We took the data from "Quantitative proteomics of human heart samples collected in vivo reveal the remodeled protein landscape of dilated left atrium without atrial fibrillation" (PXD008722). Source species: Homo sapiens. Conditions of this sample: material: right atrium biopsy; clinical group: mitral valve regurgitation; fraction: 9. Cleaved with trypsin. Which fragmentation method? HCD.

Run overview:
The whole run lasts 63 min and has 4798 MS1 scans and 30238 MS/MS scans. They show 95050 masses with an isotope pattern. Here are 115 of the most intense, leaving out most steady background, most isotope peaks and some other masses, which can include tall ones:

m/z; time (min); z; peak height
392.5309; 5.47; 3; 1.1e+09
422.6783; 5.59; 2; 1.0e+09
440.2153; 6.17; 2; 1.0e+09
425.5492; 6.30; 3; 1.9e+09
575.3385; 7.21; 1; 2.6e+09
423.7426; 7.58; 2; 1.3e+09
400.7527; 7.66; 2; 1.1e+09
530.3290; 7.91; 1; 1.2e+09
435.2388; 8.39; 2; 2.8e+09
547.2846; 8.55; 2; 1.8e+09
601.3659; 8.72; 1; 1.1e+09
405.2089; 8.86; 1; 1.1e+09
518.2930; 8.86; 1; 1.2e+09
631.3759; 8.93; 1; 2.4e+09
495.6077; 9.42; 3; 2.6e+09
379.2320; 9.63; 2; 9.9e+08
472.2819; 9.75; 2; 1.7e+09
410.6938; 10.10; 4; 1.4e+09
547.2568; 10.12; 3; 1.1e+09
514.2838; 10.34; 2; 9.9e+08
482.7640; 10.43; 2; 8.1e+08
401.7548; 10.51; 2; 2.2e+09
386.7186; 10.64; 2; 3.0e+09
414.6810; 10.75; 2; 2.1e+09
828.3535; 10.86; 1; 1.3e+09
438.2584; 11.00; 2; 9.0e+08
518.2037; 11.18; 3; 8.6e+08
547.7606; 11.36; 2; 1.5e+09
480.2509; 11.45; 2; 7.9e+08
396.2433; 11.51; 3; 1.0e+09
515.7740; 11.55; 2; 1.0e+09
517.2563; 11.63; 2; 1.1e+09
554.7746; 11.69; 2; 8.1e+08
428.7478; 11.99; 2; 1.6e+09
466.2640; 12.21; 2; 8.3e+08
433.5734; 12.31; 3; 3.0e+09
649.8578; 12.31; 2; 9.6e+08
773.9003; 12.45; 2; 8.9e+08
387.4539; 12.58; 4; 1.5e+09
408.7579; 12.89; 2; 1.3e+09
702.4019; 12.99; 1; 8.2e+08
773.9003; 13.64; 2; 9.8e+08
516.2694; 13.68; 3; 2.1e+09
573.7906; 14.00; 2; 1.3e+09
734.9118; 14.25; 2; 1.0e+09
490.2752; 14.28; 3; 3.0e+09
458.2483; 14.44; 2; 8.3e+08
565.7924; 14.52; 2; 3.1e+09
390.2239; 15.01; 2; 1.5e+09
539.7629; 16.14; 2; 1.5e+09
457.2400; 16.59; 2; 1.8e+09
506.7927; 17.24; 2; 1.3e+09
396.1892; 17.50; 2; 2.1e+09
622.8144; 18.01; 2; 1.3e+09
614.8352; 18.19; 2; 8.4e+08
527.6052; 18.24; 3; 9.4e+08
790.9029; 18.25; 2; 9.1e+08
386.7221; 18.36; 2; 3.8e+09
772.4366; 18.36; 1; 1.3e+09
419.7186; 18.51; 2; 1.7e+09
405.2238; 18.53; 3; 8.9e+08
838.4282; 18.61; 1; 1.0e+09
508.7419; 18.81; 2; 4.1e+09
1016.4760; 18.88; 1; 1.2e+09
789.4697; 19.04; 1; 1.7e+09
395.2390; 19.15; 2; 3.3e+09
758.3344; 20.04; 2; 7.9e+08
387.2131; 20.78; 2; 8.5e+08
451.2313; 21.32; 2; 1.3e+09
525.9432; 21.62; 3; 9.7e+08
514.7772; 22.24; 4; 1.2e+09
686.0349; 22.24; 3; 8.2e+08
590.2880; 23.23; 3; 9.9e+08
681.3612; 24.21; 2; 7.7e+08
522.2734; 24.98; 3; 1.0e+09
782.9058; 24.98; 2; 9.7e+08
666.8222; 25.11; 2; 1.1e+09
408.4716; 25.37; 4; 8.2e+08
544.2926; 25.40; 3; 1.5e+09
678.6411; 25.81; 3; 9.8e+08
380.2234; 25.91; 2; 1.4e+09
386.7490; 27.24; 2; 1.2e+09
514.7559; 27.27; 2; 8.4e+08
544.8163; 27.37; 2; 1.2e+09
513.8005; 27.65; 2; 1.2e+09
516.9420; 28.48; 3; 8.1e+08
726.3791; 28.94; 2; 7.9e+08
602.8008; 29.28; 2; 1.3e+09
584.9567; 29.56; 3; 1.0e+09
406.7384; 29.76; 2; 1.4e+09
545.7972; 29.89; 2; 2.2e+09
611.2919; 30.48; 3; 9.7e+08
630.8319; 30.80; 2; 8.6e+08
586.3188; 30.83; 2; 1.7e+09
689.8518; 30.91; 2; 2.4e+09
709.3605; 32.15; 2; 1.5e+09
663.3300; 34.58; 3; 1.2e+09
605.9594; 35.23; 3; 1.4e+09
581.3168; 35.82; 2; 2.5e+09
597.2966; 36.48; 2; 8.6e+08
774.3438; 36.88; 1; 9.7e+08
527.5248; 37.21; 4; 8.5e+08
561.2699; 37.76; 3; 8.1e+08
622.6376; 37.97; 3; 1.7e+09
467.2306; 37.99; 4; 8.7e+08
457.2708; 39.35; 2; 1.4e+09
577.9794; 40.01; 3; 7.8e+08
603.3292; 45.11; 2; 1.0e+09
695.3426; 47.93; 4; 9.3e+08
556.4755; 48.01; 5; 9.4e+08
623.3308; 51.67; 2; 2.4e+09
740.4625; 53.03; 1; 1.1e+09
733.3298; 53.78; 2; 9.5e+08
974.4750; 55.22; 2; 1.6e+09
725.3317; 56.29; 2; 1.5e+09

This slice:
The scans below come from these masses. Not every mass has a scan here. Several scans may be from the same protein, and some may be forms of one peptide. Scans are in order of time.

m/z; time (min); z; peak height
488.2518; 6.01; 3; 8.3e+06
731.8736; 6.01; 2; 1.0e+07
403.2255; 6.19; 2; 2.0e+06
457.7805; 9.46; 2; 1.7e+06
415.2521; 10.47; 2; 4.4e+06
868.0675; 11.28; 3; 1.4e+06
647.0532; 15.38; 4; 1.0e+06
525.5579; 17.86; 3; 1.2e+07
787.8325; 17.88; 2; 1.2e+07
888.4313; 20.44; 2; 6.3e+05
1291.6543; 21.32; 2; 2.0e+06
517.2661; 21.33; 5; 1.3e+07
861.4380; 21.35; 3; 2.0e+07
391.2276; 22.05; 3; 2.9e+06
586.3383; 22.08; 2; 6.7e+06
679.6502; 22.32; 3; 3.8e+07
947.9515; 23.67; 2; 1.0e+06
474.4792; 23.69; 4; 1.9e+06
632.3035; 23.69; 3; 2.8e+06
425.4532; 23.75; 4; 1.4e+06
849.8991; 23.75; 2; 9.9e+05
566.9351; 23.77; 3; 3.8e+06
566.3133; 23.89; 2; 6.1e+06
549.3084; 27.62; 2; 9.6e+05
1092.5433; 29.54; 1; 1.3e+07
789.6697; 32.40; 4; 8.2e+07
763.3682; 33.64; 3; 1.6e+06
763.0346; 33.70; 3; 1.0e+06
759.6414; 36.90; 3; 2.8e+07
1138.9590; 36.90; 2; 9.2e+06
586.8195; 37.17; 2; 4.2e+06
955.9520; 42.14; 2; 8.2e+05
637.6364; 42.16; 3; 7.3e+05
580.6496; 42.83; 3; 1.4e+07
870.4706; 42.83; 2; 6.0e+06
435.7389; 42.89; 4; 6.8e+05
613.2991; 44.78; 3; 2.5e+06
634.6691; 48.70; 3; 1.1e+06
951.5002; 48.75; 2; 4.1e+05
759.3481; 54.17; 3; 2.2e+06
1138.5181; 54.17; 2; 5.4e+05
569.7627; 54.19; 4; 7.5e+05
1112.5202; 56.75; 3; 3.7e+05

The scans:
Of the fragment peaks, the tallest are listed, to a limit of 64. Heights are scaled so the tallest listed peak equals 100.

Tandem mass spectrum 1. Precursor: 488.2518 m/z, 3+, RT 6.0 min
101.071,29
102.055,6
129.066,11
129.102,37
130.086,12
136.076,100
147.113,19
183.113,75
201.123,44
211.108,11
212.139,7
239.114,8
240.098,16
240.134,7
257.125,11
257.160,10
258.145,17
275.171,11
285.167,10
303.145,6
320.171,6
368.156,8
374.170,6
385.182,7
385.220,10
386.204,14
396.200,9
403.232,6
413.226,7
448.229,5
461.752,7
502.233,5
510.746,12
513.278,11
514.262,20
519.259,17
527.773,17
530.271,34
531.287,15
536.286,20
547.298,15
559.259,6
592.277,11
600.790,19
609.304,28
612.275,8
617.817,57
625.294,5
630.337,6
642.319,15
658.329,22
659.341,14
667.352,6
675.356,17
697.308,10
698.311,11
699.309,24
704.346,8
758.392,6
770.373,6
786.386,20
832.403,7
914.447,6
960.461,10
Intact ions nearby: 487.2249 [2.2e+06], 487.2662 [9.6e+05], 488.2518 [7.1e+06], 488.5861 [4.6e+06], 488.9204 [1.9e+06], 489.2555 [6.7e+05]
Leading candidate: EVYRQQQQQQK
Estimated confidence: 99%
From: Heterogeneous nuclear ribonucleoprotein D-like (HNRNPDL, O14979)
Peaks accounted for: 136.076 -> imm(Y); 617.817 -> y9²⁺; 201.123 -> a2; 129.102 -> y1-H2O; 530.271 -> b4-H2O; 101.071 -> imm(Q); 609.304 -> y9-NH3²⁺; 658.329 -> b5-H2O; 514.262 -> y4-NH3; 536.286 -> y8²⁺; 786.386 -> b6-H2O; 147.113 -> y1; 258.145 -> y2-NH3; 527.773 -> y8-NH3²⁺; 531.287 -> y4; 642.319 -> y5-NH3; 547.298 -> int VYRQ; 659.341 -> y5; 386.204 -> y3-NH3; 130.086 -> y1-NH3; 275.171 -> y2; 513.278 -> y4-H2O; 211.108 -> b2-H2O; 257.125 -> int QQ; 257.160 -> y2-H2O; 285.167 -> int RQ; 385.220 -> y3-H2O; 413.226 -> int RQQ; 385.182 -> int QQQ; 403.232 -> y3; 770.373 -> y6-NH3; 374.170 -> b3-H2O; 914.447 -> b7-H2O; 320.171 -> int YR; 102.055 -> a1; 667.352 -> y10²⁺; 448.229 -> int YRQ

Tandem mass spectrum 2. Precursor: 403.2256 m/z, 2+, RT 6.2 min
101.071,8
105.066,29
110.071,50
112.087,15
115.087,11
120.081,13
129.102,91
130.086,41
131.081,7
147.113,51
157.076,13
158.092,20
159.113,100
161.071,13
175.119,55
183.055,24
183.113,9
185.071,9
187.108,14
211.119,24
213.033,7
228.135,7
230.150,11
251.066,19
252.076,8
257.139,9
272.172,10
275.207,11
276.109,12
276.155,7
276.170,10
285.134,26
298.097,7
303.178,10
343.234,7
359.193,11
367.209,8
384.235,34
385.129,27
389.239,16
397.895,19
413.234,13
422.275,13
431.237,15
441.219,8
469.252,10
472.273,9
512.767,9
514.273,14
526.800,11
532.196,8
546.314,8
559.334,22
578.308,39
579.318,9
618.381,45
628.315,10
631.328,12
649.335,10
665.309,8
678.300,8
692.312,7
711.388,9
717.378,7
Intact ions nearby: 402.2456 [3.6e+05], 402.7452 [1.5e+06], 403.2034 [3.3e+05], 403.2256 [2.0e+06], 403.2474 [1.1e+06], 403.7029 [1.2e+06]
Leading candidate: ARFQAGR
Estimated confidence: 98%
From: Secernin-2 (SCRN2, Q96FV2)
Peaks accounted for: 175.119 -> y1; 578.308 -> y5; 211.119 -> b2-NH3; 158.092 -> y1-NH3; 112.087 -> imm(R-NH3); 431.237 -> y4; 120.081 -> imm(F); 631.328 -> b6; 359.193 -> y6-NH3²⁺; 303.178 -> y3; 101.071 -> imm(Q); 717.378 -> y6-NH3

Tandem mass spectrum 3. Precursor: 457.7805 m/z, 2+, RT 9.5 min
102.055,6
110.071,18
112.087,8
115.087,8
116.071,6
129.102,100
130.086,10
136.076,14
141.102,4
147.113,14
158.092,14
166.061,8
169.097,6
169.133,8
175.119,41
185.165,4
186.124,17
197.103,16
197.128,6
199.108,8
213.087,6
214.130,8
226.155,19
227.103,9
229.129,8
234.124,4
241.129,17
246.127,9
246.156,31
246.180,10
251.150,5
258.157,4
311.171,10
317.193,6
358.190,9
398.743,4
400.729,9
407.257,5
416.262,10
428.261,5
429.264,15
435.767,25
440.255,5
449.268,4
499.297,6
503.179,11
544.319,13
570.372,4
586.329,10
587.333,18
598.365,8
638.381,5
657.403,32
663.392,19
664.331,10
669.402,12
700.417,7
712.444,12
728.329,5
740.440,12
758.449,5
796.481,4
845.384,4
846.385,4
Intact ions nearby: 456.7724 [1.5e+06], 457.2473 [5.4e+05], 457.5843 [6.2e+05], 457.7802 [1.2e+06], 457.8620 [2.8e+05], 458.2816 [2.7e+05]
Leading candidate: TRLQVAAR
Estimated confidence: 99%
From: Electrogenic aspartate/glutamate antiporter SLC25A12, mitochondrial (SLC25A12, O75746) (or a close relative)
Peaks accounted for: 175.119 -> y1; 657.403 -> y6; 246.156 -> y2; 241.129 -> b2-NH3; 158.092 -> y1-NH3; 544.319 -> y5; 669.402 -> b6; 740.440 -> b7; 712.444 -> a7; 416.262 -> y4; 229.129 -> y2-NH3; 598.365 -> b5; 112.087 -> imm(R-NH3); 317.193 -> y3; 499.297 -> b4; 407.257 -> y7²⁺; 570.372 -> a5; 258.157 -> b2; 449.268 -> prec-NH3²⁺; 796.481 -> y7-NH3; 398.743 -> y7-NH3²⁺

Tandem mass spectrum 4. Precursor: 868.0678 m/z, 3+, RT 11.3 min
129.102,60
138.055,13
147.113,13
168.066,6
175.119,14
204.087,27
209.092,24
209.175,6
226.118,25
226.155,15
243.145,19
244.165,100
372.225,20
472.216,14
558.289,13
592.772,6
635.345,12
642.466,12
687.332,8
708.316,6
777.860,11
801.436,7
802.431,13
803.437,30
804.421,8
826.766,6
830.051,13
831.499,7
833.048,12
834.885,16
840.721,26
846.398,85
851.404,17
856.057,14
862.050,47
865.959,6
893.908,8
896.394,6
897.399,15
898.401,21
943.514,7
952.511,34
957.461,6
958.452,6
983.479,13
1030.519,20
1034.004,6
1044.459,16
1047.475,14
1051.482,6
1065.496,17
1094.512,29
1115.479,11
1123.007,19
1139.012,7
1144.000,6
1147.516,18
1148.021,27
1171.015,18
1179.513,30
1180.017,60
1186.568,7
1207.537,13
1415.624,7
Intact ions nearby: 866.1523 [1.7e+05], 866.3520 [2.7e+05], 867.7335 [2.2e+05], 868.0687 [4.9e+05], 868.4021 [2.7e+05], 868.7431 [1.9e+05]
Leading candidate: NKNDSEKEQISSGHNM[Oxidation]VEGEGAPK via the M+1 peak
Estimated confidence: 99%
From: F-box only protein 40 (FBXO40, Q9UH90)
Peaks accounted for: 244.165 -> y2; 846.398 -> prec-CH4SO³⁺; 129.102 -> y1-H2O; 1180.017 -> y22²⁺; 862.050 -> prec-NH3³⁺; 1179.513 -> b22²⁺; 226.118 -> b2-NH3; 372.225 -> y4; 1123.007 -> y21²⁺; 243.145 -> b2; 1171.015 -> b22-NH3²⁺; 1065.496 -> y20²⁺; 834.885 -> b15²⁺; 226.155 -> y2-H2O; 472.216 -> b4; 1047.475 -> y10; 558.289 -> y6; 983.479 -> y10-CH4SO; 147.113 -> y1; 777.860 -> b14²⁺; 1115.479 -> b20²⁺; 687.332 -> y7; 1186.568 -> b10; 1415.624 -> y14; 957.461 -> y18²⁺; 592.772 -> y11²⁺; 1144.000 -> b21²⁺; 708.316 -> y14²⁺

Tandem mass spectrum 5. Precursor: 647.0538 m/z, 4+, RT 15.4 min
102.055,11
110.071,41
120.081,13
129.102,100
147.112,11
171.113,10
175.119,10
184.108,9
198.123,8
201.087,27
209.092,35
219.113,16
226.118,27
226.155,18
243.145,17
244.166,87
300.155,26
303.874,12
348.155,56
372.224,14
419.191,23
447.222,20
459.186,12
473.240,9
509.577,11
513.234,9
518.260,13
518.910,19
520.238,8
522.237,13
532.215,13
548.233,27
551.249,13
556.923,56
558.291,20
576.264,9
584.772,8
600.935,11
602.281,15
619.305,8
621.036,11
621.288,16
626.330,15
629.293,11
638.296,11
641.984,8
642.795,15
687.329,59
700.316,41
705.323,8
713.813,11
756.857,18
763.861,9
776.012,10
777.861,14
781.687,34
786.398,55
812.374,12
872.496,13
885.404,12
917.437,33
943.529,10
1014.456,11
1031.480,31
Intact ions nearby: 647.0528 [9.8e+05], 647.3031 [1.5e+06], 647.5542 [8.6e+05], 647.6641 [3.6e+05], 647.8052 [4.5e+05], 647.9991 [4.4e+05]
Leading candidate: NKNDSEKEQISSGHNMVEGEGAPK
Estimated confidence: 99%
From: F-box only protein 40 (FBXO40, Q9UH90)
Peaks accounted for: 129.102 -> y1-H2O; 244.166 -> y2; 687.329 -> y7; 556.923 -> b15³⁺; 786.398 -> y8; 110.071 -> imm(H); 700.316 -> y14²⁺; 781.687 -> y22³⁺; 917.437 -> y9; 1031.480 -> y10; 226.118 -> b2-NH3; 558.291 -> y6; 518.910 -> b14³⁺; 226.155 -> y2-H2O; 756.857 -> y15²⁺; 243.145 -> b2; 642.795 -> prec-NH3⁴⁺; 777.861 -> b14²⁺; 372.224 -> y4; 885.404 -> y17²⁺; 812.374 -> y16-NH3²⁺; 147.112 -> y1; 1014.456 -> b18²⁺; 102.055 -> imm(E); 576.264 -> y11-NH3²⁺; 584.772 -> y11²⁺

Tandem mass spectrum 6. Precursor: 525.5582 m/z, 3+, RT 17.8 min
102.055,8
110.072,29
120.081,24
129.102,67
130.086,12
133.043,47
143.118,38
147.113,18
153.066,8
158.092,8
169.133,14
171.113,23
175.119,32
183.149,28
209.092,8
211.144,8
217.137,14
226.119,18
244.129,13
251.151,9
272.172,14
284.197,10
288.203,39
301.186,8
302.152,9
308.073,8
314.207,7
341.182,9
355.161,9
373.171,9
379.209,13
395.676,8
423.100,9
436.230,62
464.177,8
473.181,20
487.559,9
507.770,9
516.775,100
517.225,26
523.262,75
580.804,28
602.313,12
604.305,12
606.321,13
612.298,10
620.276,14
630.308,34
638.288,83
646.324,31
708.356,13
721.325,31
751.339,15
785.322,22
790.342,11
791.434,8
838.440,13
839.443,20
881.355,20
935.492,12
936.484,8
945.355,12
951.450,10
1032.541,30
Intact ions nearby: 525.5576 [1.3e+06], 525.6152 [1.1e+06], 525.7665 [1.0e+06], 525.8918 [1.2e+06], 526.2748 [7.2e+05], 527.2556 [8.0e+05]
Leading candidate: DKESGIC[Carbamidomethyl]M[Oxidation]DSGGFR
Estimated confidence: 99%
From: Secernin-2 (SCRN2, Q96FV2)
Peaks accounted for: 638.288 -> y6; 523.262 -> y5; 436.230 -> y4; 133.043 -> imm(C(cam)); 143.118 -> int GI-CO; 630.308 -> b6; 175.119 -> y1; 721.325 -> y7-CH4SO; 517.225 -> b5; 120.081 -> imm(F); 171.113 -> int GI; 785.322 -> y7; 473.181 -> y8²⁺; 881.355 -> y8-CH4SO; 226.119 -> b2-H2O; 620.276 -> y6-H2O; 244.129 -> b2; 379.209 -> y3; 602.313 -> a6; 945.355 -> y8; 790.342 -> b7; 612.298 -> b6-H2O; 423.100 -> int C[Carbamidomethyl]M[Oxidation]D; 373.171 -> b3; 355.161 -> b3-H2O; 395.676 -> b7²⁺; 308.073 -> int C[Carbamidomethyl]M[Oxidation]; 102.055 -> imm(E); 158.092 -> y1-NH3; 464.177 -> y8-H2O²⁺

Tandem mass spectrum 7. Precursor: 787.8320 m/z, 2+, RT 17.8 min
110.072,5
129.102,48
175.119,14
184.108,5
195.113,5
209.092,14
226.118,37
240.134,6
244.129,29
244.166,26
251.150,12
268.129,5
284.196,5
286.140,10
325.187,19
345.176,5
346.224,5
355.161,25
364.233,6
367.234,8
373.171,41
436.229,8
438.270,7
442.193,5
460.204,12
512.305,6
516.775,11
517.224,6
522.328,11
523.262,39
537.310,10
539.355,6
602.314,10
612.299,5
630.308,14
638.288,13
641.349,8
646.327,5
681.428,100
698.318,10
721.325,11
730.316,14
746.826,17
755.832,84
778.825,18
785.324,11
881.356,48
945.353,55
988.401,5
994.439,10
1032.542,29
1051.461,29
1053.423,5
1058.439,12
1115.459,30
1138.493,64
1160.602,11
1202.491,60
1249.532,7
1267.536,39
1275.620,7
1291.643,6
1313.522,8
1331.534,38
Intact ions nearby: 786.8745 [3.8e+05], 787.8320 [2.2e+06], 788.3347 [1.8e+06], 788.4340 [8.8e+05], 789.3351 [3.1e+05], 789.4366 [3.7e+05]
The same neutral mass as scan 6, in a different charge state and at about the same time. Recurring here: scan 6's b5, b6, y1, y4, y5, y6, y7 and y8.
Leading candidate: DKESGIC[Carbamidomethyl]M[Oxidation]DSGGFR
Estimated confidence: 99%
From: Secernin-2 (SCRN2, Q96FV2)
Peaks accounted for: 755.832 -> prec-CH4SO²⁺; 1138.493 -> y11-CH4SO; 1202.491 -> y11; 945.353 -> y8; 881.356 -> y8-CH4SO; 373.171 -> b3; 523.262 -> y5; 1267.536 -> y12-CH4SO; 1331.534 -> y12; 226.118 -> b2-H2O; 1115.459 -> y10; 244.129 -> b2; 1051.461 -> y10-CH4SO; 355.161 -> b3-H2O; 778.825 -> prec-H2O²⁺; 175.119 -> y1; 730.316 -> y13²⁺; 630.308 -> b6; 638.288 -> y6; 460.204 -> b4; 1058.439 -> y9; 721.325 -> y7-CH4SO; 785.324 -> y7; 994.439 -> y9-CH4SO; 698.318 -> y13-CH4SO²⁺; 602.314 -> a6; 1313.522 -> y12-H2O; 436.229 -> y4; 517.224 -> b5; 988.401 -> b9-CH4SO; 612.299 -> b6-H2O; 345.176 -> a3; 442.193 -> b4-H2O

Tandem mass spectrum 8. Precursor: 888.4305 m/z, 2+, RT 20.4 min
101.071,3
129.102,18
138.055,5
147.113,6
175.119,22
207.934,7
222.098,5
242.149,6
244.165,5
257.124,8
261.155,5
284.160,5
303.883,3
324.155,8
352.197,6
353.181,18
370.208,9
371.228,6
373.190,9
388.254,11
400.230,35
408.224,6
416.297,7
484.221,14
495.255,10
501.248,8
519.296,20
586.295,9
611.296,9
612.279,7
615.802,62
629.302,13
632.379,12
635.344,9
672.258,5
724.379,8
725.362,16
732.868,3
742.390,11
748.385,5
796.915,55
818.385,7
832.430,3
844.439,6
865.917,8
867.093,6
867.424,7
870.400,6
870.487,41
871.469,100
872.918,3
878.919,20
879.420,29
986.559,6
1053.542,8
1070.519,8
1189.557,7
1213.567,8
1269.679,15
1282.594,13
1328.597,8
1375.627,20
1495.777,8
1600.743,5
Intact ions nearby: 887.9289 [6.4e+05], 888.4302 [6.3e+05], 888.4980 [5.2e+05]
Leading candidate: STLQDC[Carbamidomethyl]SQLRGEGPAR via the M+1 peak
Estimated confidence: 90%
From: Coiled-coil domain-containing protein 9B (CCDC9B, Q6ZUT6)
Peaks accounted for: 615.802 -> y11²⁺; 400.230 -> y4; 879.420 -> prec-NH3²⁺; 175.119 -> y1; 878.919 -> prec-H2O²⁺; 1375.627 -> b12; 725.362 -> y7-NH3; 742.390 -> y7; 586.295 -> y6; 1328.597 -> y12-NH3; 724.379 -> y7-H2O; 1053.542 -> y10-NH3; 1213.567 -> y11-NH3; 1189.557 -> b10; 284.160 -> b3-H2O; 1600.743 -> b15; 101.071 -> imm(Q)

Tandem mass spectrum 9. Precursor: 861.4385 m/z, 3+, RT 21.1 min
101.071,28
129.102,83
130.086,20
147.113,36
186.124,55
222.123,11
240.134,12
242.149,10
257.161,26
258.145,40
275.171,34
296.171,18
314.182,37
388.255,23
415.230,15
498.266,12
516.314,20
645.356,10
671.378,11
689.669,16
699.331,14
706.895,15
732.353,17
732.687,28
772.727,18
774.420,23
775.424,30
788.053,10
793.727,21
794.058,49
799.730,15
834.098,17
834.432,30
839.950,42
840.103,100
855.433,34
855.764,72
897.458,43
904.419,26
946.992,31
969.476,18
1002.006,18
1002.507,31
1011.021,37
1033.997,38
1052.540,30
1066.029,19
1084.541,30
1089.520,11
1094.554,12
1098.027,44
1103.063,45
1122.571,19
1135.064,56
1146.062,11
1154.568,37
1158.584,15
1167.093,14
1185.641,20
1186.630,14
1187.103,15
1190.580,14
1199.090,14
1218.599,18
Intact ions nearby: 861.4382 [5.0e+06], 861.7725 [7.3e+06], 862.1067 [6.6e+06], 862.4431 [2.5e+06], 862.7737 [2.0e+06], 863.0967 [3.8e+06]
Leading candidate: GKQTM[Oxidation]QVDEHARPQTTLEQLQK
Estimated confidence: 99%
From: 3-ketoacyl-CoA thiolase, mitochondrial (ACAA2, P42765)
Peaks accounted for: 840.103 -> prec-CH4SO³⁺; 129.102 -> y1-H2O; 855.764 -> prec-NH3³⁺; 1135.064 -> y19²⁺; 186.124 -> b2; 1103.063 -> y19-CH4SO²⁺; 1098.027 -> b19²⁺; 897.458 -> y15²⁺; 839.950 -> y14²⁺; 258.145 -> y2-NH3; 1033.997 -> b18²⁺; 1011.021 -> y17²⁺; 314.182 -> b3; 1154.568 -> b20²⁺; 147.113 -> y1; 855.433 -> prec-H2O³⁺; 275.171 -> y2; 1002.507 -> y17-NH3²⁺; 946.992 -> y16²⁺; 775.424 -> y13²⁺; 1084.541 -> y18²⁺; 1052.540 -> y18-CH4SO²⁺; 101.071 -> imm(Q); 904.419 -> b8; 257.161 -> y2-H2O; 388.255 -> y3; 1185.641 -> y10; 130.086 -> y1-NH3; 516.314 -> y4; 296.171 -> b3-H2O; 1218.599 -> b21²⁺; 969.476 -> b17²⁺; 415.230 -> b4; 706.895 -> y12²⁺; 799.730 -> y20³⁺; 1167.093 -> y20-CH4SO²⁺; 1190.580 -> y20-NH3²⁺; 1199.090 -> y20²⁺; 699.331 -> b12²⁺; 498.266 -> b5-CH4SO; 1089.520 -> b19-NH3²⁺; 1146.062 -> b20-NH3²⁺; 671.378 -> y11²⁺; 645.356 -> y5; 242.149 -> int QL

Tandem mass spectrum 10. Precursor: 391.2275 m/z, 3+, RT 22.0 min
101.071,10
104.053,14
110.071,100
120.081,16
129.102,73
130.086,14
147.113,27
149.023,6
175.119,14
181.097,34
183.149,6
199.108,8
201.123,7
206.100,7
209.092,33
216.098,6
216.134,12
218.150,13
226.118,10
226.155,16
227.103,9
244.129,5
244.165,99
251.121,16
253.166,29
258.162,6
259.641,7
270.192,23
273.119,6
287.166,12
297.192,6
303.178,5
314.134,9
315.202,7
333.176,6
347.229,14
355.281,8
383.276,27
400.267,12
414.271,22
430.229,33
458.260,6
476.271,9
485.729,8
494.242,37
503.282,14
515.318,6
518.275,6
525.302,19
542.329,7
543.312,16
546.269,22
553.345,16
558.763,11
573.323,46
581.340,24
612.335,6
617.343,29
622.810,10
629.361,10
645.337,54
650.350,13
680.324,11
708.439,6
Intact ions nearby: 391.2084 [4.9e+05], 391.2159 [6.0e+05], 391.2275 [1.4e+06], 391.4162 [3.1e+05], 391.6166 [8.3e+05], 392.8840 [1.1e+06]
Leading candidate: SKVDISQGIPK
Estimated confidence: 99%
From: 60S ribosomal export protein NMD3 (NMD3, Q96D46)
Peaks accounted for: 244.165 -> y2; 129.102 -> y1-H2O; 430.229 -> b4; 147.113 -> y1; 414.271 -> y4; 525.302 -> b5-H2O; 226.155 -> y2-H2O; 543.312 -> b5; 130.086 -> y1-NH3; 216.134 -> b2; 101.071 -> imm(Q); 629.361 -> y6; 199.108 -> b2-NH3; 542.329 -> y5; 315.202 -> b3; 612.335 -> b6-H2O; 273.119 -> int SQG; 515.318 -> a5; 297.192 -> b3-H2O

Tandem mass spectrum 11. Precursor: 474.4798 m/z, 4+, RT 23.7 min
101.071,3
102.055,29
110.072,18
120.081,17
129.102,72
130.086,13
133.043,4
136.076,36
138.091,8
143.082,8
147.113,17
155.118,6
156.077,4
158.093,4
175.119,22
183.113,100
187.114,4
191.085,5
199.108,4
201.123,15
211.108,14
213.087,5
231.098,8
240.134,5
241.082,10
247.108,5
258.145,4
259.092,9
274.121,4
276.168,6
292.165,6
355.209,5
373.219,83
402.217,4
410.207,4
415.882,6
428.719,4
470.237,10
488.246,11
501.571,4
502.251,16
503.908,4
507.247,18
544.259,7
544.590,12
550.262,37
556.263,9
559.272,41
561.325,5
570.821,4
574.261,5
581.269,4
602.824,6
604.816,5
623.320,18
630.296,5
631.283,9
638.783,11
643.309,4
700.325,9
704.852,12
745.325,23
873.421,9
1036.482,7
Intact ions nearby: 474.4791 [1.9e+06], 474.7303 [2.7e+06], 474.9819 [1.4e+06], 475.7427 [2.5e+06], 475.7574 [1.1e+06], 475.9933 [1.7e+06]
Leading candidate: EVEEYKNFRPDDPTR
Estimated confidence: 99%
From: Dynamin-2 (DNM2, P50570)
Peaks accounted for: 373.219 -> y3; 559.272 -> y9²⁺; 550.262 -> y9-H2O²⁺; 136.076 -> imm(Y); 102.055 -> a1; 175.119 -> y1; 623.320 -> y10²⁺; 120.081 -> imm(F); 502.251 -> y8²⁺; 201.123 -> a2; 211.108 -> b2-H2O; 704.852 -> y11²⁺; 488.246 -> y4; 241.082 -> int EE-H2O; 470.237 -> y11³⁺; 700.325 -> y6; 259.092 -> int EE; 556.263 -> y13³⁺; 231.098 -> int EE-CO; 415.882 -> y10³⁺; 292.165 -> int YK; 276.168 -> y2; 355.209 -> y3-H2O; 574.261 -> b14³⁺; 213.087 -> int PD; 199.108 -> int PT; 158.093 -> y1-NH3; 428.719 -> y7²⁺; 187.114 -> y3²⁺

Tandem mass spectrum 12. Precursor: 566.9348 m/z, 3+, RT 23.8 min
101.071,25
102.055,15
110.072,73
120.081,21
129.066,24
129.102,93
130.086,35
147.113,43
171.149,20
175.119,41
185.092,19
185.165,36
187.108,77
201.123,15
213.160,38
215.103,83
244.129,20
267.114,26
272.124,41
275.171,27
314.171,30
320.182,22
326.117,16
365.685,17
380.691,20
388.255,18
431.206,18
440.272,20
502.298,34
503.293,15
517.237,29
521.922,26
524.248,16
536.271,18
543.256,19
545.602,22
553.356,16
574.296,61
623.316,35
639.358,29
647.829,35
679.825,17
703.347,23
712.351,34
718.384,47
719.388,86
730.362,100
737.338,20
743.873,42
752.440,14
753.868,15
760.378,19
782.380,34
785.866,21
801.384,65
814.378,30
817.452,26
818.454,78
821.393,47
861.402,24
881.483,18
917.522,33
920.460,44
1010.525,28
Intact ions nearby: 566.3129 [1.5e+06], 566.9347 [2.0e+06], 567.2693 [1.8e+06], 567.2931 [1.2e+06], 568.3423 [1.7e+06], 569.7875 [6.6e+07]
Leading candidate: AGM[Oxidation]EFHEELHNLGAK
Estimated confidence: 99%
From: Inactive phospholipase C-like protein 1 (PLCL1, Q15111)
Peaks accounted for: 129.102 -> y1-H2O; 110.072 -> imm(H); 574.296 -> y10²⁺; 147.113 -> y1; 647.829 -> y11²⁺; 130.086 -> y1-NH3; 712.351 -> y12²⁺; 502.298 -> y5; 782.380 -> y14-CH4SO²⁺; 814.378 -> y14²⁺; 639.358 -> y6; 1010.525 -> y9; 275.171 -> y3; 101.071 -> a2; 129.066 -> b2; 703.347 -> y12-H2O²⁺; 320.182 -> y6²⁺; 545.602 -> prec-CH4SO³⁺; 120.081 -> imm(F); 785.866 -> y13²⁺; 543.256 -> y14³⁺; 388.255 -> y4; 881.483 -> y8; 524.248 -> y13³⁺; 753.868 -> y13-CH4SO²⁺; 201.123 -> y2-NH3; 102.055 -> imm(E); 752.440 -> y7

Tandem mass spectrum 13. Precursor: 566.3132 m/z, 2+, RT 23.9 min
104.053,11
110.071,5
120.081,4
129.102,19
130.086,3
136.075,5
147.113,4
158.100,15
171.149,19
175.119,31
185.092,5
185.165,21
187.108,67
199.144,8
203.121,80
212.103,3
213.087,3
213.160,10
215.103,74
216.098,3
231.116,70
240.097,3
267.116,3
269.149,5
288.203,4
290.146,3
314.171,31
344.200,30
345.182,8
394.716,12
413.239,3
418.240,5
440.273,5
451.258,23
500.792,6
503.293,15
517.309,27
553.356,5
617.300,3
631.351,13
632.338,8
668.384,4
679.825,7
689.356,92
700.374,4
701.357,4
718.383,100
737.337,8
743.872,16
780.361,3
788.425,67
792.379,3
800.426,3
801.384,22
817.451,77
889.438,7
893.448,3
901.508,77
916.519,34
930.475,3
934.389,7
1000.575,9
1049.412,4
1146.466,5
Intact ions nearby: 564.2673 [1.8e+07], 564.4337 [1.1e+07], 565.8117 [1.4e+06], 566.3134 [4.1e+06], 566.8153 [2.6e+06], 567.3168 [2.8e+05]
Leading candidate: MVLVGDVKDR
Estimated confidence: 99%
From: Ribose-phosphate pyrophosphokinase 1 (PRPS1, P60891) (or a close relative)
Peaks accounted for: 689.356 -> y6; 203.121 -> a2; 901.508 -> y8; 215.103 -> int DV; 231.116 -> b2; 788.425 -> y7; 187.108 -> int DV-CO; 175.119 -> y1; 344.200 -> b3; 517.309 -> y4; 451.258 -> y8²⁺; 185.165 -> int VL-CO; 394.716 -> y7²⁺; 104.053 -> imm(M); 213.160 -> int VL; 1000.575 -> y9; 632.338 -> y5; 345.182 -> y6²⁺; 500.792 -> y9²⁺; 418.240 -> y3; 290.146 -> y2

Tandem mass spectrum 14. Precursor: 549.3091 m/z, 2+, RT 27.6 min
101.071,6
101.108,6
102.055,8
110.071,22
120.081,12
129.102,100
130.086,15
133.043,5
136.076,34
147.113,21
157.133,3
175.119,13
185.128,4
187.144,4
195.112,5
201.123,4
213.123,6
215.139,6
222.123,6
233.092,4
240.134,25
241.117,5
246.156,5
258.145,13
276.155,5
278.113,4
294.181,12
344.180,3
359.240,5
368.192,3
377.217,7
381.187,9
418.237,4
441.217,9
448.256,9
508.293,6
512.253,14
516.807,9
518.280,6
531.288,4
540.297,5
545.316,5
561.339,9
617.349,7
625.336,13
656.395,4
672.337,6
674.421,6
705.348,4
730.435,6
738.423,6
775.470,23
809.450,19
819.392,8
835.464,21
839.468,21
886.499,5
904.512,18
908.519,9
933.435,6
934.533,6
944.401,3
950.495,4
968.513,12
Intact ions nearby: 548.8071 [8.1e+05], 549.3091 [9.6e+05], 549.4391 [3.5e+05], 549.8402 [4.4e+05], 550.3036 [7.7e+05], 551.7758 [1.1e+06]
Leading candidate: KETLLAM[Oxidation]FK via the M+1 peak
Estimated confidence: 99%
From: Threonine--tRNA ligase 1, cytoplasmic (TARS1, P26639)
Peaks accounted for: 129.102 -> y1-H2O; 240.134 -> b2-H2O; 775.470 -> y7-CH4SO; 147.113 -> y1; 839.468 -> y7; 904.512 -> y8-CH4SO; 130.086 -> y1-NH3; 512.253 -> y4; 258.145 -> b2; 625.336 -> y5; 968.513 -> y8; 120.081 -> imm(F); 294.181 -> y2; 516.807 -> prec-CH4SO²⁺; 441.217 -> y3; 561.339 -> y5-CH4SO; 448.256 -> y4-CH4SO; 102.055 -> imm(E); 377.217 -> y3-CH4SO; 738.423 -> y6; 101.108 -> a1; 674.421 -> y6-CH4SO; 540.297 -> prec-NH3²⁺; 241.117 -> b2-NH3; 886.499 -> b8-CH4SO; 656.395 -> b6; 950.495 -> b8; 344.180 -> int ETL

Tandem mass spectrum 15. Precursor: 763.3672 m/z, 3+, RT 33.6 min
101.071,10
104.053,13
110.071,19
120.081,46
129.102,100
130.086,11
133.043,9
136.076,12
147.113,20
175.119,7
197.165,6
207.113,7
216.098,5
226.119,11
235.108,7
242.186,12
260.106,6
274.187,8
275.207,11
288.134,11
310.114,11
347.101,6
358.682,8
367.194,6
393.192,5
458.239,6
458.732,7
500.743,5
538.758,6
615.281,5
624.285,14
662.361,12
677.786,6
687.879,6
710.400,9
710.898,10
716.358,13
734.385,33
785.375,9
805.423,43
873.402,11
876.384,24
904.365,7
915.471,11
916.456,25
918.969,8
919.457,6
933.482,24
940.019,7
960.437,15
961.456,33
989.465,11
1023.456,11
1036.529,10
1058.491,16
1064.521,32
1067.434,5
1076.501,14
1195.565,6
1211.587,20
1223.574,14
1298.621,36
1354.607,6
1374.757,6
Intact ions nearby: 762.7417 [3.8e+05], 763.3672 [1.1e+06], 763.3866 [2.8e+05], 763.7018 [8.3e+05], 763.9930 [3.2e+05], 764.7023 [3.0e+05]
Leading candidate: KISSANDC[Carbamidomethyl]ISFMQAGC[Carbamidomethyl]ELKK via the M+1 peak
Estimated confidence: 99%
From: Inactive phospholipase C-like protein 1 (PLCL1, Q15111)
Peaks accounted for: 129.102 -> y1-H2O; 120.081 -> imm(F); 805.423 -> y7; 1298.621 -> y11; 734.385 -> y6; 1064.521 -> y9; 916.456 -> y8-NH3; 876.384 -> b8; 933.482 -> y8; 1211.587 -> y10; 147.113 -> y1; 1058.491 -> b10-H2O; 1076.501 -> b10; 1223.574 -> b11; 104.053 -> imm(M); 716.358 -> b7; 242.186 -> b2; 1023.456 -> y18²⁺; 915.471 -> y8-H2O; 275.207 -> y2; 130.086 -> y1-NH3; 989.465 -> b9; 101.071 -> imm(Q); 133.043 -> imm(C(cam)); 358.682 -> b7²⁺; 207.113 -> int SF-CO; 458.732 -> y8-NH3²⁺; 235.108 -> int SF; 458.239 -> y8-H2O²⁺; 538.758 -> b10²⁺; 260.106 -> int MQ; 347.101 -> int GC[Carbamidomethyl]E; 1354.607 -> b12

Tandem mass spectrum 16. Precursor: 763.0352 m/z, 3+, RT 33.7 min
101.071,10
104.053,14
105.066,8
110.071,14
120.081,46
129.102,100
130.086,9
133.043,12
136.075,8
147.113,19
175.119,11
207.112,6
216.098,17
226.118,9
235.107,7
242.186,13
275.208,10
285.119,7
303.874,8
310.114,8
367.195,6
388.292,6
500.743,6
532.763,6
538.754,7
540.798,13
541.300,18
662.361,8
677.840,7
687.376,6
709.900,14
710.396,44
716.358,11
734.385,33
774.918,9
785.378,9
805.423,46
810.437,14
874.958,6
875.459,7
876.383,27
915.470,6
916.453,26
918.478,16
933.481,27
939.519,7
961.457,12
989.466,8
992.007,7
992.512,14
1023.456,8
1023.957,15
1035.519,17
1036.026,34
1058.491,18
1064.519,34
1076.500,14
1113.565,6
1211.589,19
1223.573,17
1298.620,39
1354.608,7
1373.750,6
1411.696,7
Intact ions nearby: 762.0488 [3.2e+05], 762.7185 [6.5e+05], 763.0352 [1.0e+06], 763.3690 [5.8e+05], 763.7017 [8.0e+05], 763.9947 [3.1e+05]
Leading candidate: KISSANDC[Carbamidomethyl]ISFMQAGC[Carbamidomethyl]ELKK
Estimated confidence: 99%
From: Inactive phospholipase C-like protein 1 (PLCL1, Q15111)
Peaks accounted for: 129.102 -> y1-H2O; 120.081 -> imm(F); 805.423 -> y7; 1298.620 -> y11; 1064.519 -> y9; 734.385 -> y6; 933.481 -> y8; 876.383 -> b8; 916.453 -> y8-NH3; 147.113 -> y1; 1211.589 -> y10; 1058.491 -> b10-H2O; 1223.573 -> b11; 1023.957 -> y18²⁺ iso1; 1076.500 -> b10; 104.053 -> imm(M); 242.186 -> b2; 133.043 -> imm(C(cam)); 716.358 -> b7; 101.071 -> imm(Q); 275.208 -> y2; 130.086 -> y1-NH3; 1023.456 -> y18²⁺; 989.466 -> b9; 538.754 -> b10²⁺; 1354.608 -> b12; 1411.696 -> y12; 235.107 -> int SF; 532.763 -> y9²⁺; 915.470 -> y8-H2O; 388.292 -> y3; 207.112 -> int SF-CO

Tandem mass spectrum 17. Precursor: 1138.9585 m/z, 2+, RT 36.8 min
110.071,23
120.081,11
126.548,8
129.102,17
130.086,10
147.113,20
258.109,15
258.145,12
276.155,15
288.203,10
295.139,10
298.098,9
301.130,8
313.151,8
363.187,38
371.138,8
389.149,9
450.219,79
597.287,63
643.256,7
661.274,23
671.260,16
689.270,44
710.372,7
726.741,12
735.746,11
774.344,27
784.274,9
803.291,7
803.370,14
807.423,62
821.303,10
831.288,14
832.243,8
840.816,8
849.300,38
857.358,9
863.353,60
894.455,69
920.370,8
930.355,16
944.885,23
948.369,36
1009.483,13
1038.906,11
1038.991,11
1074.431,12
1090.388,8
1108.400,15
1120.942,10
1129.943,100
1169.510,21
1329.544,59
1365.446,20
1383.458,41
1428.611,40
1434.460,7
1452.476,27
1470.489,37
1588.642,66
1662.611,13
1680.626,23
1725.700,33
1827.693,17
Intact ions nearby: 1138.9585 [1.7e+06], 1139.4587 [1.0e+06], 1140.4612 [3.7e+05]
Leading candidate: EAGMYHC[Carbamidomethyl]VC[Carbamidomethyl]C[Carbamidomethyl]DSPLFSSEK
Estimated confidence: 99%
From: Methionine-R-sulfoxide reductase B2, mitochondrial (MSRB2, Q9Y3D2)
Peaks accounted for: 1129.943 -> prec-H2O²⁺; 450.219 -> y4; 894.455 -> y8; 1588.642 -> y13; 597.287 -> y5; 807.423 -> y7; 863.353 -> y14²⁺; 1329.544 -> y11; 689.270 -> b6; 1383.458 -> b11; 1428.611 -> y12; 363.187 -> y3; 849.300 -> b7; 1470.489 -> b12; 948.369 -> b8; 1725.700 -> y14; 1452.476 -> b12-H2O; 661.274 -> a6; 110.071 -> imm(H); 944.885 -> y15²⁺; 1680.626 -> b14; 1169.510 -> y10; 147.113 -> y1; 1365.446 -> b11-H2O; 1827.693 -> b15; 129.102 -> y1-H2O; 930.355 -> b8-H2O; 671.260 -> b6-H2O; 276.155 -> y2; 1108.400 -> b9; 258.109 -> b3; 831.288 -> b7-H2O; 1662.611 -> b14-H2O; 1009.483 -> y9; 258.145 -> y2-H2O; 726.741 -> b12-H2O²⁺; 1074.431 -> y18²⁺; 735.746 -> b12²⁺; 120.081 -> imm(F); 130.086 -> y1-NH3; 821.303 -> a7; 389.149 -> b4; 298.098 -> int HC[Carbamidomethyl]; 784.274 -> b13²⁺; 920.370 -> a8; 1090.388 -> b9-H2O; 371.138 -> b4-H2O; 840.816 -> b14²⁺; 301.130 -> int YH; 710.372 -> y6

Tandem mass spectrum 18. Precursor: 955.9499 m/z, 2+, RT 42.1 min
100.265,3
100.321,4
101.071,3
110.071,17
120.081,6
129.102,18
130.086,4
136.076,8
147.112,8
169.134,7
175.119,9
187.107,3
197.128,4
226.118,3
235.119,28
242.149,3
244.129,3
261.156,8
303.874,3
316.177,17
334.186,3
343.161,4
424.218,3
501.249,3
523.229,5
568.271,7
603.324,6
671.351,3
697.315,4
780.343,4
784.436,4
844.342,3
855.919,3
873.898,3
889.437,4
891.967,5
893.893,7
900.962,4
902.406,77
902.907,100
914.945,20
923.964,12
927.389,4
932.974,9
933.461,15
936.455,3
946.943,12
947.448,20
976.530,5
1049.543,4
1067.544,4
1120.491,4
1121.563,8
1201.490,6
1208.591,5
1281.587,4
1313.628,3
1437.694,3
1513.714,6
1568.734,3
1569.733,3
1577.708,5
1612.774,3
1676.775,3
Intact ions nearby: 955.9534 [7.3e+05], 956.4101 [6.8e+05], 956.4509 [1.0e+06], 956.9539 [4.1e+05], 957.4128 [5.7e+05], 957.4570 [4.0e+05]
Leading candidate: HPVSLEQYLM[Oxidation]EGSYNK
Estimated confidence: 99%
From: 26S proteasome non-ATPase regulatory subunit 8 (PSMD8, P48556)
Peaks accounted for: 235.119 -> b2; 947.448 -> prec-NH3²⁺; 129.102 -> y1-H2O; 316.177 -> b3-H2O; 110.071 -> imm(H); 946.943 -> prec-H2O²⁺; 136.076 -> imm(Y); 261.156 -> y2; 147.112 -> y1; 568.271 -> y5; 1513.714 -> y13-CH4SO; 1577.708 -> y13; 780.343 -> y13-H2O²⁺; 1049.543 -> b9-H2O; 1067.544 -> b9; 697.315 -> y6; 1120.491 -> y9; 130.086 -> y1-NH3; 844.342 -> y7; 424.218 -> y3; 936.455 -> b8-H2O; 1612.774 -> y14-CH4SO; 101.071 -> imm(Q); 334.186 -> b3; 873.898 -> b15-H2O²⁺; 244.129 -> y2-NH3; 1676.775 -> y14

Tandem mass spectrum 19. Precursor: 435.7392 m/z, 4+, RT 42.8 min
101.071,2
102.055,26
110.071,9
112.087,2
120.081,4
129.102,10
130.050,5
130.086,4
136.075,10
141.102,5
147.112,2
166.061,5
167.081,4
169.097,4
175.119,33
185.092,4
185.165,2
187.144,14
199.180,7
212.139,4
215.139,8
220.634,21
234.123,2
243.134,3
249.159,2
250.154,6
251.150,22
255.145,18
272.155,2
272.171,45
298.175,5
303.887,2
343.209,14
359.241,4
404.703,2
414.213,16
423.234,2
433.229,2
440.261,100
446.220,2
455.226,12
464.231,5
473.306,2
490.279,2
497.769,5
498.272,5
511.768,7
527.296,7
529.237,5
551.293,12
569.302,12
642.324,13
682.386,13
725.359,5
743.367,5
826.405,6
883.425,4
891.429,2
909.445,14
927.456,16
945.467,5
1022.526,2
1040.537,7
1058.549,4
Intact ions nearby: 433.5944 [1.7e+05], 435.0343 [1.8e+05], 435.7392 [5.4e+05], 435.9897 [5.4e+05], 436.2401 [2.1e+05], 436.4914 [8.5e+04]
Leading candidate: IHYLDTTTLIEPAPR
Estimated confidence: 99%
From: Crk-like protein (CRKL, P46109)
Peaks accounted for: 440.261 -> y4; 272.171 -> y2; 175.119 -> y1; 102.055 -> imm(E); 251.150 -> b2; 220.634 -> y4²⁺; 255.145 -> y2-NH3; 414.213 -> b3; 927.456 -> b8-H2O; 343.209 -> y3; 187.144 -> int TL-CO; 682.386 -> y6; 642.324 -> b5; 551.293 -> y5-H2O; 569.302 -> y5; 136.075 -> imm(Y); 110.071 -> imm(H); 215.139 -> int TL; 1040.537 -> b9-H2O; 527.296 -> b4; 826.405 -> b7-H2O; 141.102 -> int PA-CO; 945.467 -> b8; 725.359 -> b6-H2O; 743.367 -> b6; 529.237 -> int HYLD; 464.231 -> b8-H2O²⁺; 1058.549 -> b9; 169.097 -> int PA; 243.134 -> int IE; 423.234 -> y4-NH3; 490.279 -> y9-H2O²⁺; 112.087 -> imm(R-NH3)

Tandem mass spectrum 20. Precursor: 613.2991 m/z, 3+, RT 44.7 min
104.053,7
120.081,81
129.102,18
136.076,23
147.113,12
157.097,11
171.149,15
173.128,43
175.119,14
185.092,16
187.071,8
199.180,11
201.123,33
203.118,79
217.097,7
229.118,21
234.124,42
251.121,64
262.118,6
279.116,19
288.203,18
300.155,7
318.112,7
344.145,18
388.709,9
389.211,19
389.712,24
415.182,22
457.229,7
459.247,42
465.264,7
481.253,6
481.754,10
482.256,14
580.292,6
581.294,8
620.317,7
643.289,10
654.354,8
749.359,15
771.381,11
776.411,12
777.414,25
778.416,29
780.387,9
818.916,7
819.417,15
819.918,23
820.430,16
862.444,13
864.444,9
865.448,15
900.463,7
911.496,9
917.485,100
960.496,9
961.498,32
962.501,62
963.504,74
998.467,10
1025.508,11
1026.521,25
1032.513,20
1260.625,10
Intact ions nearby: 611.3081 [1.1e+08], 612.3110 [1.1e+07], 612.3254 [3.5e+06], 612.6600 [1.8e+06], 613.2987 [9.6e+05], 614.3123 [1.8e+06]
Leading candidate: FMADIDLDPGC[Carbamidomethyl]TLNKK
Estimated confidence: 90%
From: Threonine--tRNA ligase 1, cytoplasmic (TARS1, P26639)
Peaks accounted for: 917.485 -> y8; 120.081 -> imm(F); 251.121 -> a2; 459.247 -> y8²⁺; 415.182 -> int ADID; 1032.513 -> y9; 279.116 -> b2; 129.102 -> y1-H2O; 344.145 -> int DID; 820.430 -> y7; 147.113 -> y1; 771.381 -> y14-H2O²⁺; 1260.625 -> y11; 643.289 -> int PGC[Carbamidomethyl]TLN; 780.387 -> y14²⁺; 300.155 -> int ADI; 318.112 -> int MAD; 457.229 -> int DIDL; 900.463 -> y8-NH3; 104.053 -> imm(M)

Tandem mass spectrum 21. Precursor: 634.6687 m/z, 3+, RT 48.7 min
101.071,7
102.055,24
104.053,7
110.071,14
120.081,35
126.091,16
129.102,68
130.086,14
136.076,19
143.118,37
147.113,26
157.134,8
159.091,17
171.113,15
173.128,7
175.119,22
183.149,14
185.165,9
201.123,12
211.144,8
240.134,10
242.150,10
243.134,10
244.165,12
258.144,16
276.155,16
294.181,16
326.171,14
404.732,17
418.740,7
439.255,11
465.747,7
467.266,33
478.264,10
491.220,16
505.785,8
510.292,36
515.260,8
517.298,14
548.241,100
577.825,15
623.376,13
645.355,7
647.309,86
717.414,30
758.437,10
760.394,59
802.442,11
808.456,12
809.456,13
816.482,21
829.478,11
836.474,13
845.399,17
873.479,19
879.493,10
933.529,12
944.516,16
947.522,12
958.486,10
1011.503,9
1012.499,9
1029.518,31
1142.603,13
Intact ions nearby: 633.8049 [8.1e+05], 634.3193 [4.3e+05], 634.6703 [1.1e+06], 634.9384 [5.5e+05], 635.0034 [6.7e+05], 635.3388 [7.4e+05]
Leading candidate: QKSELSDGIAILVGSNDR
Estimated confidence: 90%
From: Tripartite motif-containing protein 55 (TRIM55, Q9BYV6)
Peaks accounted for: 548.241 -> y5; 647.309 -> y6; 760.394 -> y7; 120.081 -> b2-H2O²⁺; 1029.518 -> b10; 102.055 -> imm(E); 175.119 -> y1; 873.479 -> y8; 845.399 -> b8; 944.516 -> y9; 491.220 -> y4; 1142.603 -> b11; 242.150 -> int GIA; 240.134 -> b2-NH3; 958.486 -> b9; 1012.499 -> b10-NH3; 1011.503 -> b10-H2O; 515.260 -> b10²⁺; 101.071 -> a1

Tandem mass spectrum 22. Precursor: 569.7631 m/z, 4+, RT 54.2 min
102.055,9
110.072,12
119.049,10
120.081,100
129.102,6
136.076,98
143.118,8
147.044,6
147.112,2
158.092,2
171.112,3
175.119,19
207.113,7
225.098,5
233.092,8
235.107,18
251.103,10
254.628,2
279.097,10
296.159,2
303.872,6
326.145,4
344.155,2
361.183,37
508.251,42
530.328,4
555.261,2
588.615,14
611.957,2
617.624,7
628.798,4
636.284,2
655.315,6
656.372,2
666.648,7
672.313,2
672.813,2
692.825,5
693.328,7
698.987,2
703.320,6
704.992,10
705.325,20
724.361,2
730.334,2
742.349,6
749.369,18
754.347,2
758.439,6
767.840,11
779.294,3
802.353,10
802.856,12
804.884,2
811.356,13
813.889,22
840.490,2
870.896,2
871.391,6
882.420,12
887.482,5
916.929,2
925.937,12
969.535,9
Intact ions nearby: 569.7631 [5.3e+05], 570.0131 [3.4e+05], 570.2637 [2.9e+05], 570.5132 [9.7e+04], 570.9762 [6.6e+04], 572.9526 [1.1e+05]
Leading candidate: YDFSHEILRDEESFFGER
Estimated confidence: 99%
From: Alpha-ketoglutarate-dependent dioxygenase alkB homolog 7, mitochondrial (ALKBH7, Q9BT30)
Peaks accounted for: 120.081 -> imm(F); 136.076 -> imm(Y); 508.251 -> y4; 361.183 -> y3; 813.889 -> y13²⁺; 705.325 -> y17³⁺ iso1; 175.119 -> y1; 749.369 -> y12²⁺; 235.107 -> int FS; 588.615 -> y14³⁺; 811.356 -> b13²⁺; 882.420 -> y14²⁺; 110.072 -> imm(H); 802.856 -> b13-H2O²⁺ iso1; 925.937 -> y15²⁺; 767.840 -> b12²⁺; 704.992 -> y17³⁺; 279.097 -> b2; 802.353 -> b13-H2O²⁺; 251.103 -> a2; 102.055 -> imm(E); 207.113 -> int FS-CO; 617.624 -> y15³⁺; 666.648 -> y16³⁺; 693.328 -> y11²⁺ iso1; 655.315 -> y5; 742.349 -> y6; 871.391 -> y7; 703.320 -> b11²⁺; 692.825 -> y11²⁺; 225.098 -> int SH; 779.294 -> b6; 158.092 -> y1-NH3; 804.884 -> y13-H2O²⁺; 344.155 -> y3-NH3; 636.284 -> y10²⁺; 254.628 -> y4²⁺; 916.929 -> y15-H2O²⁺

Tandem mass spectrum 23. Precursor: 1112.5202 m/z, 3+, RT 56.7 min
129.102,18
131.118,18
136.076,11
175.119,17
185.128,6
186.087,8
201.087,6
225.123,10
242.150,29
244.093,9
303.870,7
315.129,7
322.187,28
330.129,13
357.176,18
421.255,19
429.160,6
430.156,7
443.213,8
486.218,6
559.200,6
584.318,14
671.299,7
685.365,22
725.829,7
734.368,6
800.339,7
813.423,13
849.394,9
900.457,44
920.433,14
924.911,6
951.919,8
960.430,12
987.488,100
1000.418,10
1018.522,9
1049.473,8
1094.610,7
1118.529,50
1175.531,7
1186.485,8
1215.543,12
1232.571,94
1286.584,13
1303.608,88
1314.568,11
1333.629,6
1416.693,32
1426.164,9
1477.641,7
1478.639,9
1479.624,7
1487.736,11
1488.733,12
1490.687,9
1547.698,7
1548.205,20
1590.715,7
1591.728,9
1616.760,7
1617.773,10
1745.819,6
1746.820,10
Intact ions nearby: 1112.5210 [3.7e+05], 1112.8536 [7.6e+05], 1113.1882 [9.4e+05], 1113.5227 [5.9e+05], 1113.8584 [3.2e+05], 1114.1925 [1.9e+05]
Leading candidate: LQDEGQEAEGEKYIEEALANMSSQTYVFR
Estimated confidence: 99%
From: Antiviral innate immune response effector IFIT1 (IFIT1, P09914)
Peaks accounted for: 987.488 -> y8; 1232.571 -> y10; 1303.608 -> y11; 1118.529 -> y9; 900.457 -> y7; 1416.693 -> y12; 242.150 -> b2; 322.187 -> y2; 685.365 -> y5; 1548.205 -> y27²⁺ iso1; 421.255 -> y3; 357.176 -> b3; 175.119 -> y1; 584.318 -> y4; 813.423 -> y6; 330.129 -> int EAE; 1286.584 -> y11-NH3; 960.430 -> b17²⁺; 1215.543 -> y10-NH3; 1488.733 -> y13 iso1; 1314.568 -> b12; 1487.736 -> y13; 136.076 -> imm(Y); 1000.418 -> b9; 1746.820 -> y15 iso1; 1617.773 -> y14 iso1; 225.123 -> b2-NH3; 244.093 -> int QD; 1591.728 -> b14 iso1; 1478.639 -> b13 iso1; 186.087 -> int GQ; 443.213 -> int IEEA; 951.919 -> b17-NH3²⁺; 1186.485 -> b11; 1590.715 -> b14; 1477.641 -> b13; 671.299 -> b6; 430.156 -> int QDEG; 1547.698 -> y27²⁺; 800.339 -> b7; 1616.760 -> y14; 315.129 -> int EGQ; 1745.819 -> y15; 201.087 -> int EA; 486.218 -> b4; 185.128 -> int AL; 924.911 -> b16²⁺

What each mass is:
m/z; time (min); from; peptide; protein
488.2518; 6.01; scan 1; EVYRQQQQQQK; HNRNPDL
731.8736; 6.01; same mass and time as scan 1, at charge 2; EVYRQQQQQQK; HNRNPDL
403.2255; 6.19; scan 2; ARFQAGR; SCRN2
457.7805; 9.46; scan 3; TRLQVAAR; SLC25A12 (or a close relative)
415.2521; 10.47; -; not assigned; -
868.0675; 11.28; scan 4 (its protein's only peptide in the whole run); NKNDSEKEQISSGHNM[Oxidation]VEGEGAPK via the M+1 peak; FBXO40 (rests on one peptide)
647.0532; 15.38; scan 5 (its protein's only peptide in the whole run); NKNDSEKEQISSGHNMVEGEGAPK; FBXO40 (rests on one peptide)
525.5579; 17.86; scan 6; DKESGIC[Carbamidomethyl]M[Oxidation]DSGGFR; SCRN2
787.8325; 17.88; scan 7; DKESGIC[Carbamidomethyl]M[Oxidation]DSGGFR; SCRN2
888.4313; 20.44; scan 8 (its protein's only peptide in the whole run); STLQDC[Carbamidomethyl]SQLRGEGPAR via the M+1 peak; CCDC9B (rests on one peptide)
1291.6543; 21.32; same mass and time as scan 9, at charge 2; GKQTM[Oxidation]QVDEHARPQTTLEQLQK; ACAA2
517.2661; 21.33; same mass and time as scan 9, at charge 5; GKQTM[Oxidation]QVDEHARPQTTLEQLQK; ACAA2
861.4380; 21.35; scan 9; GKQTM[Oxidation]QVDEHARPQTTLEQLQK; ACAA2
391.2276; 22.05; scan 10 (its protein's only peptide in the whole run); SKVDISQGIPK; NMD3 (rests on one peptide)
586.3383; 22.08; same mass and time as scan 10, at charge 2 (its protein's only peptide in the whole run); SKVDISQGIPK; NMD3 (rests on one peptide)
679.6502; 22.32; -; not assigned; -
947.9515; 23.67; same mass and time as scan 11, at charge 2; EVEEYKNFRPDDPTR; DNM2
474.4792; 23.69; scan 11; EVEEYKNFRPDDPTR; DNM2
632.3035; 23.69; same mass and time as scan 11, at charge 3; EVEEYKNFRPDDPTR; DNM2
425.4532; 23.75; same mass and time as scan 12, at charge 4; AGM[Oxidation]EFHEELHNLGAK; PLCL1
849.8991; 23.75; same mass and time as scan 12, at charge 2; AGM[Oxidation]EFHEELHNLGAK; PLCL1
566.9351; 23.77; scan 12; AGM[Oxidation]EFHEELHNLGAK; PLCL1
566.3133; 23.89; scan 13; MVLVGDVKDR; PRPS1 (or a close relative)
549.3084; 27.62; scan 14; KETLLAM[Oxidation]FK via the M+1 peak; TARS1
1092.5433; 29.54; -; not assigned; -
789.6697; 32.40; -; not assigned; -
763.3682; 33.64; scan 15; KISSANDC[Carbamidomethyl]ISFMQAGC[Carbamidomethyl]ELKK via the M+1 peak; PLCL1
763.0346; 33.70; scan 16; KISSANDC[Carbamidomethyl]ISFMQAGC[Carbamidomethyl]ELKK; PLCL1
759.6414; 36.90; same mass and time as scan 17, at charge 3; EAGMYHC[Carbamidomethyl]VC[Carbamidomethyl]C[Carbamidomethyl]DSPLFSSEK; MSRB2
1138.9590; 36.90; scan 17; EAGMYHC[Carbamidomethyl]VC[Carbamidomethyl]C[Carbamidomethyl]DSPLFSSEK; MSRB2
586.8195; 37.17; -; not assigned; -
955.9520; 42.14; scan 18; HPVSLEQYLM[Oxidation]EGSYNK; PSMD8
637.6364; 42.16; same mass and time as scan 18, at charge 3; HPVSLEQYLM[Oxidation]EGSYNK; PSMD8
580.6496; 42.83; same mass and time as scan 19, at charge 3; IHYLDTTTLIEPAPR; CRKL
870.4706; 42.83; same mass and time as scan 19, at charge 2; IHYLDTTTLIEPAPR; CRKL
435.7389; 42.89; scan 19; IHYLDTTTLIEPAPR; CRKL
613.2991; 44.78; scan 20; FMADIDLDPGC[Carbamidomethyl]TLNKK; TARS1
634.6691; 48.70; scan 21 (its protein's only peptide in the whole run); QKSELSDGIAILVGSNDR; TRIM55 (rests on one peptide)
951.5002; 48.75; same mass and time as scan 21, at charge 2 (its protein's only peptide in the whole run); QKSELSDGIAILVGSNDR; TRIM55 (rests on one peptide)
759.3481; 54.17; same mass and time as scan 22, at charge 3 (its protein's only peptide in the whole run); YDFSHEILRDEESFFGER; ALKBH7 (rests on one peptide)
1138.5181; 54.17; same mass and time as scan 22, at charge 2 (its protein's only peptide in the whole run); YDFSHEILRDEESFFGER; ALKBH7 (rests on one peptide)
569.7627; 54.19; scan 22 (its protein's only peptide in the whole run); YDFSHEILRDEESFFGER; ALKBH7 (rests on one peptide)
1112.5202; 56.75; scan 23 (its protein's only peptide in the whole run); LQDEGQEAEGEKYIEEALANMSSQTYVFR; IFIT1 (rests on one peptide)

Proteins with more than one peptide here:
- Scans 2, 6 and 7: 2 peptides of Secernin-2 (SCRN2, Q96FV2). These scans cover residues 244-250 and 271-284 of its 425 residues.
- Scans 12, 15 and 16: 2 peptides of Inactive phospholipase C-like protein 1 (PLCL1, Q15111). These scans cover residues 104-123 and 998-1012 of its 1095 residues.
- Scans 14 and 20: 2 peptides of Threonine--tRNA ligase 1, cytoplasmic (TARS1, P26639). These scans cover residues 223-231 and 646-661 of its 723 residues.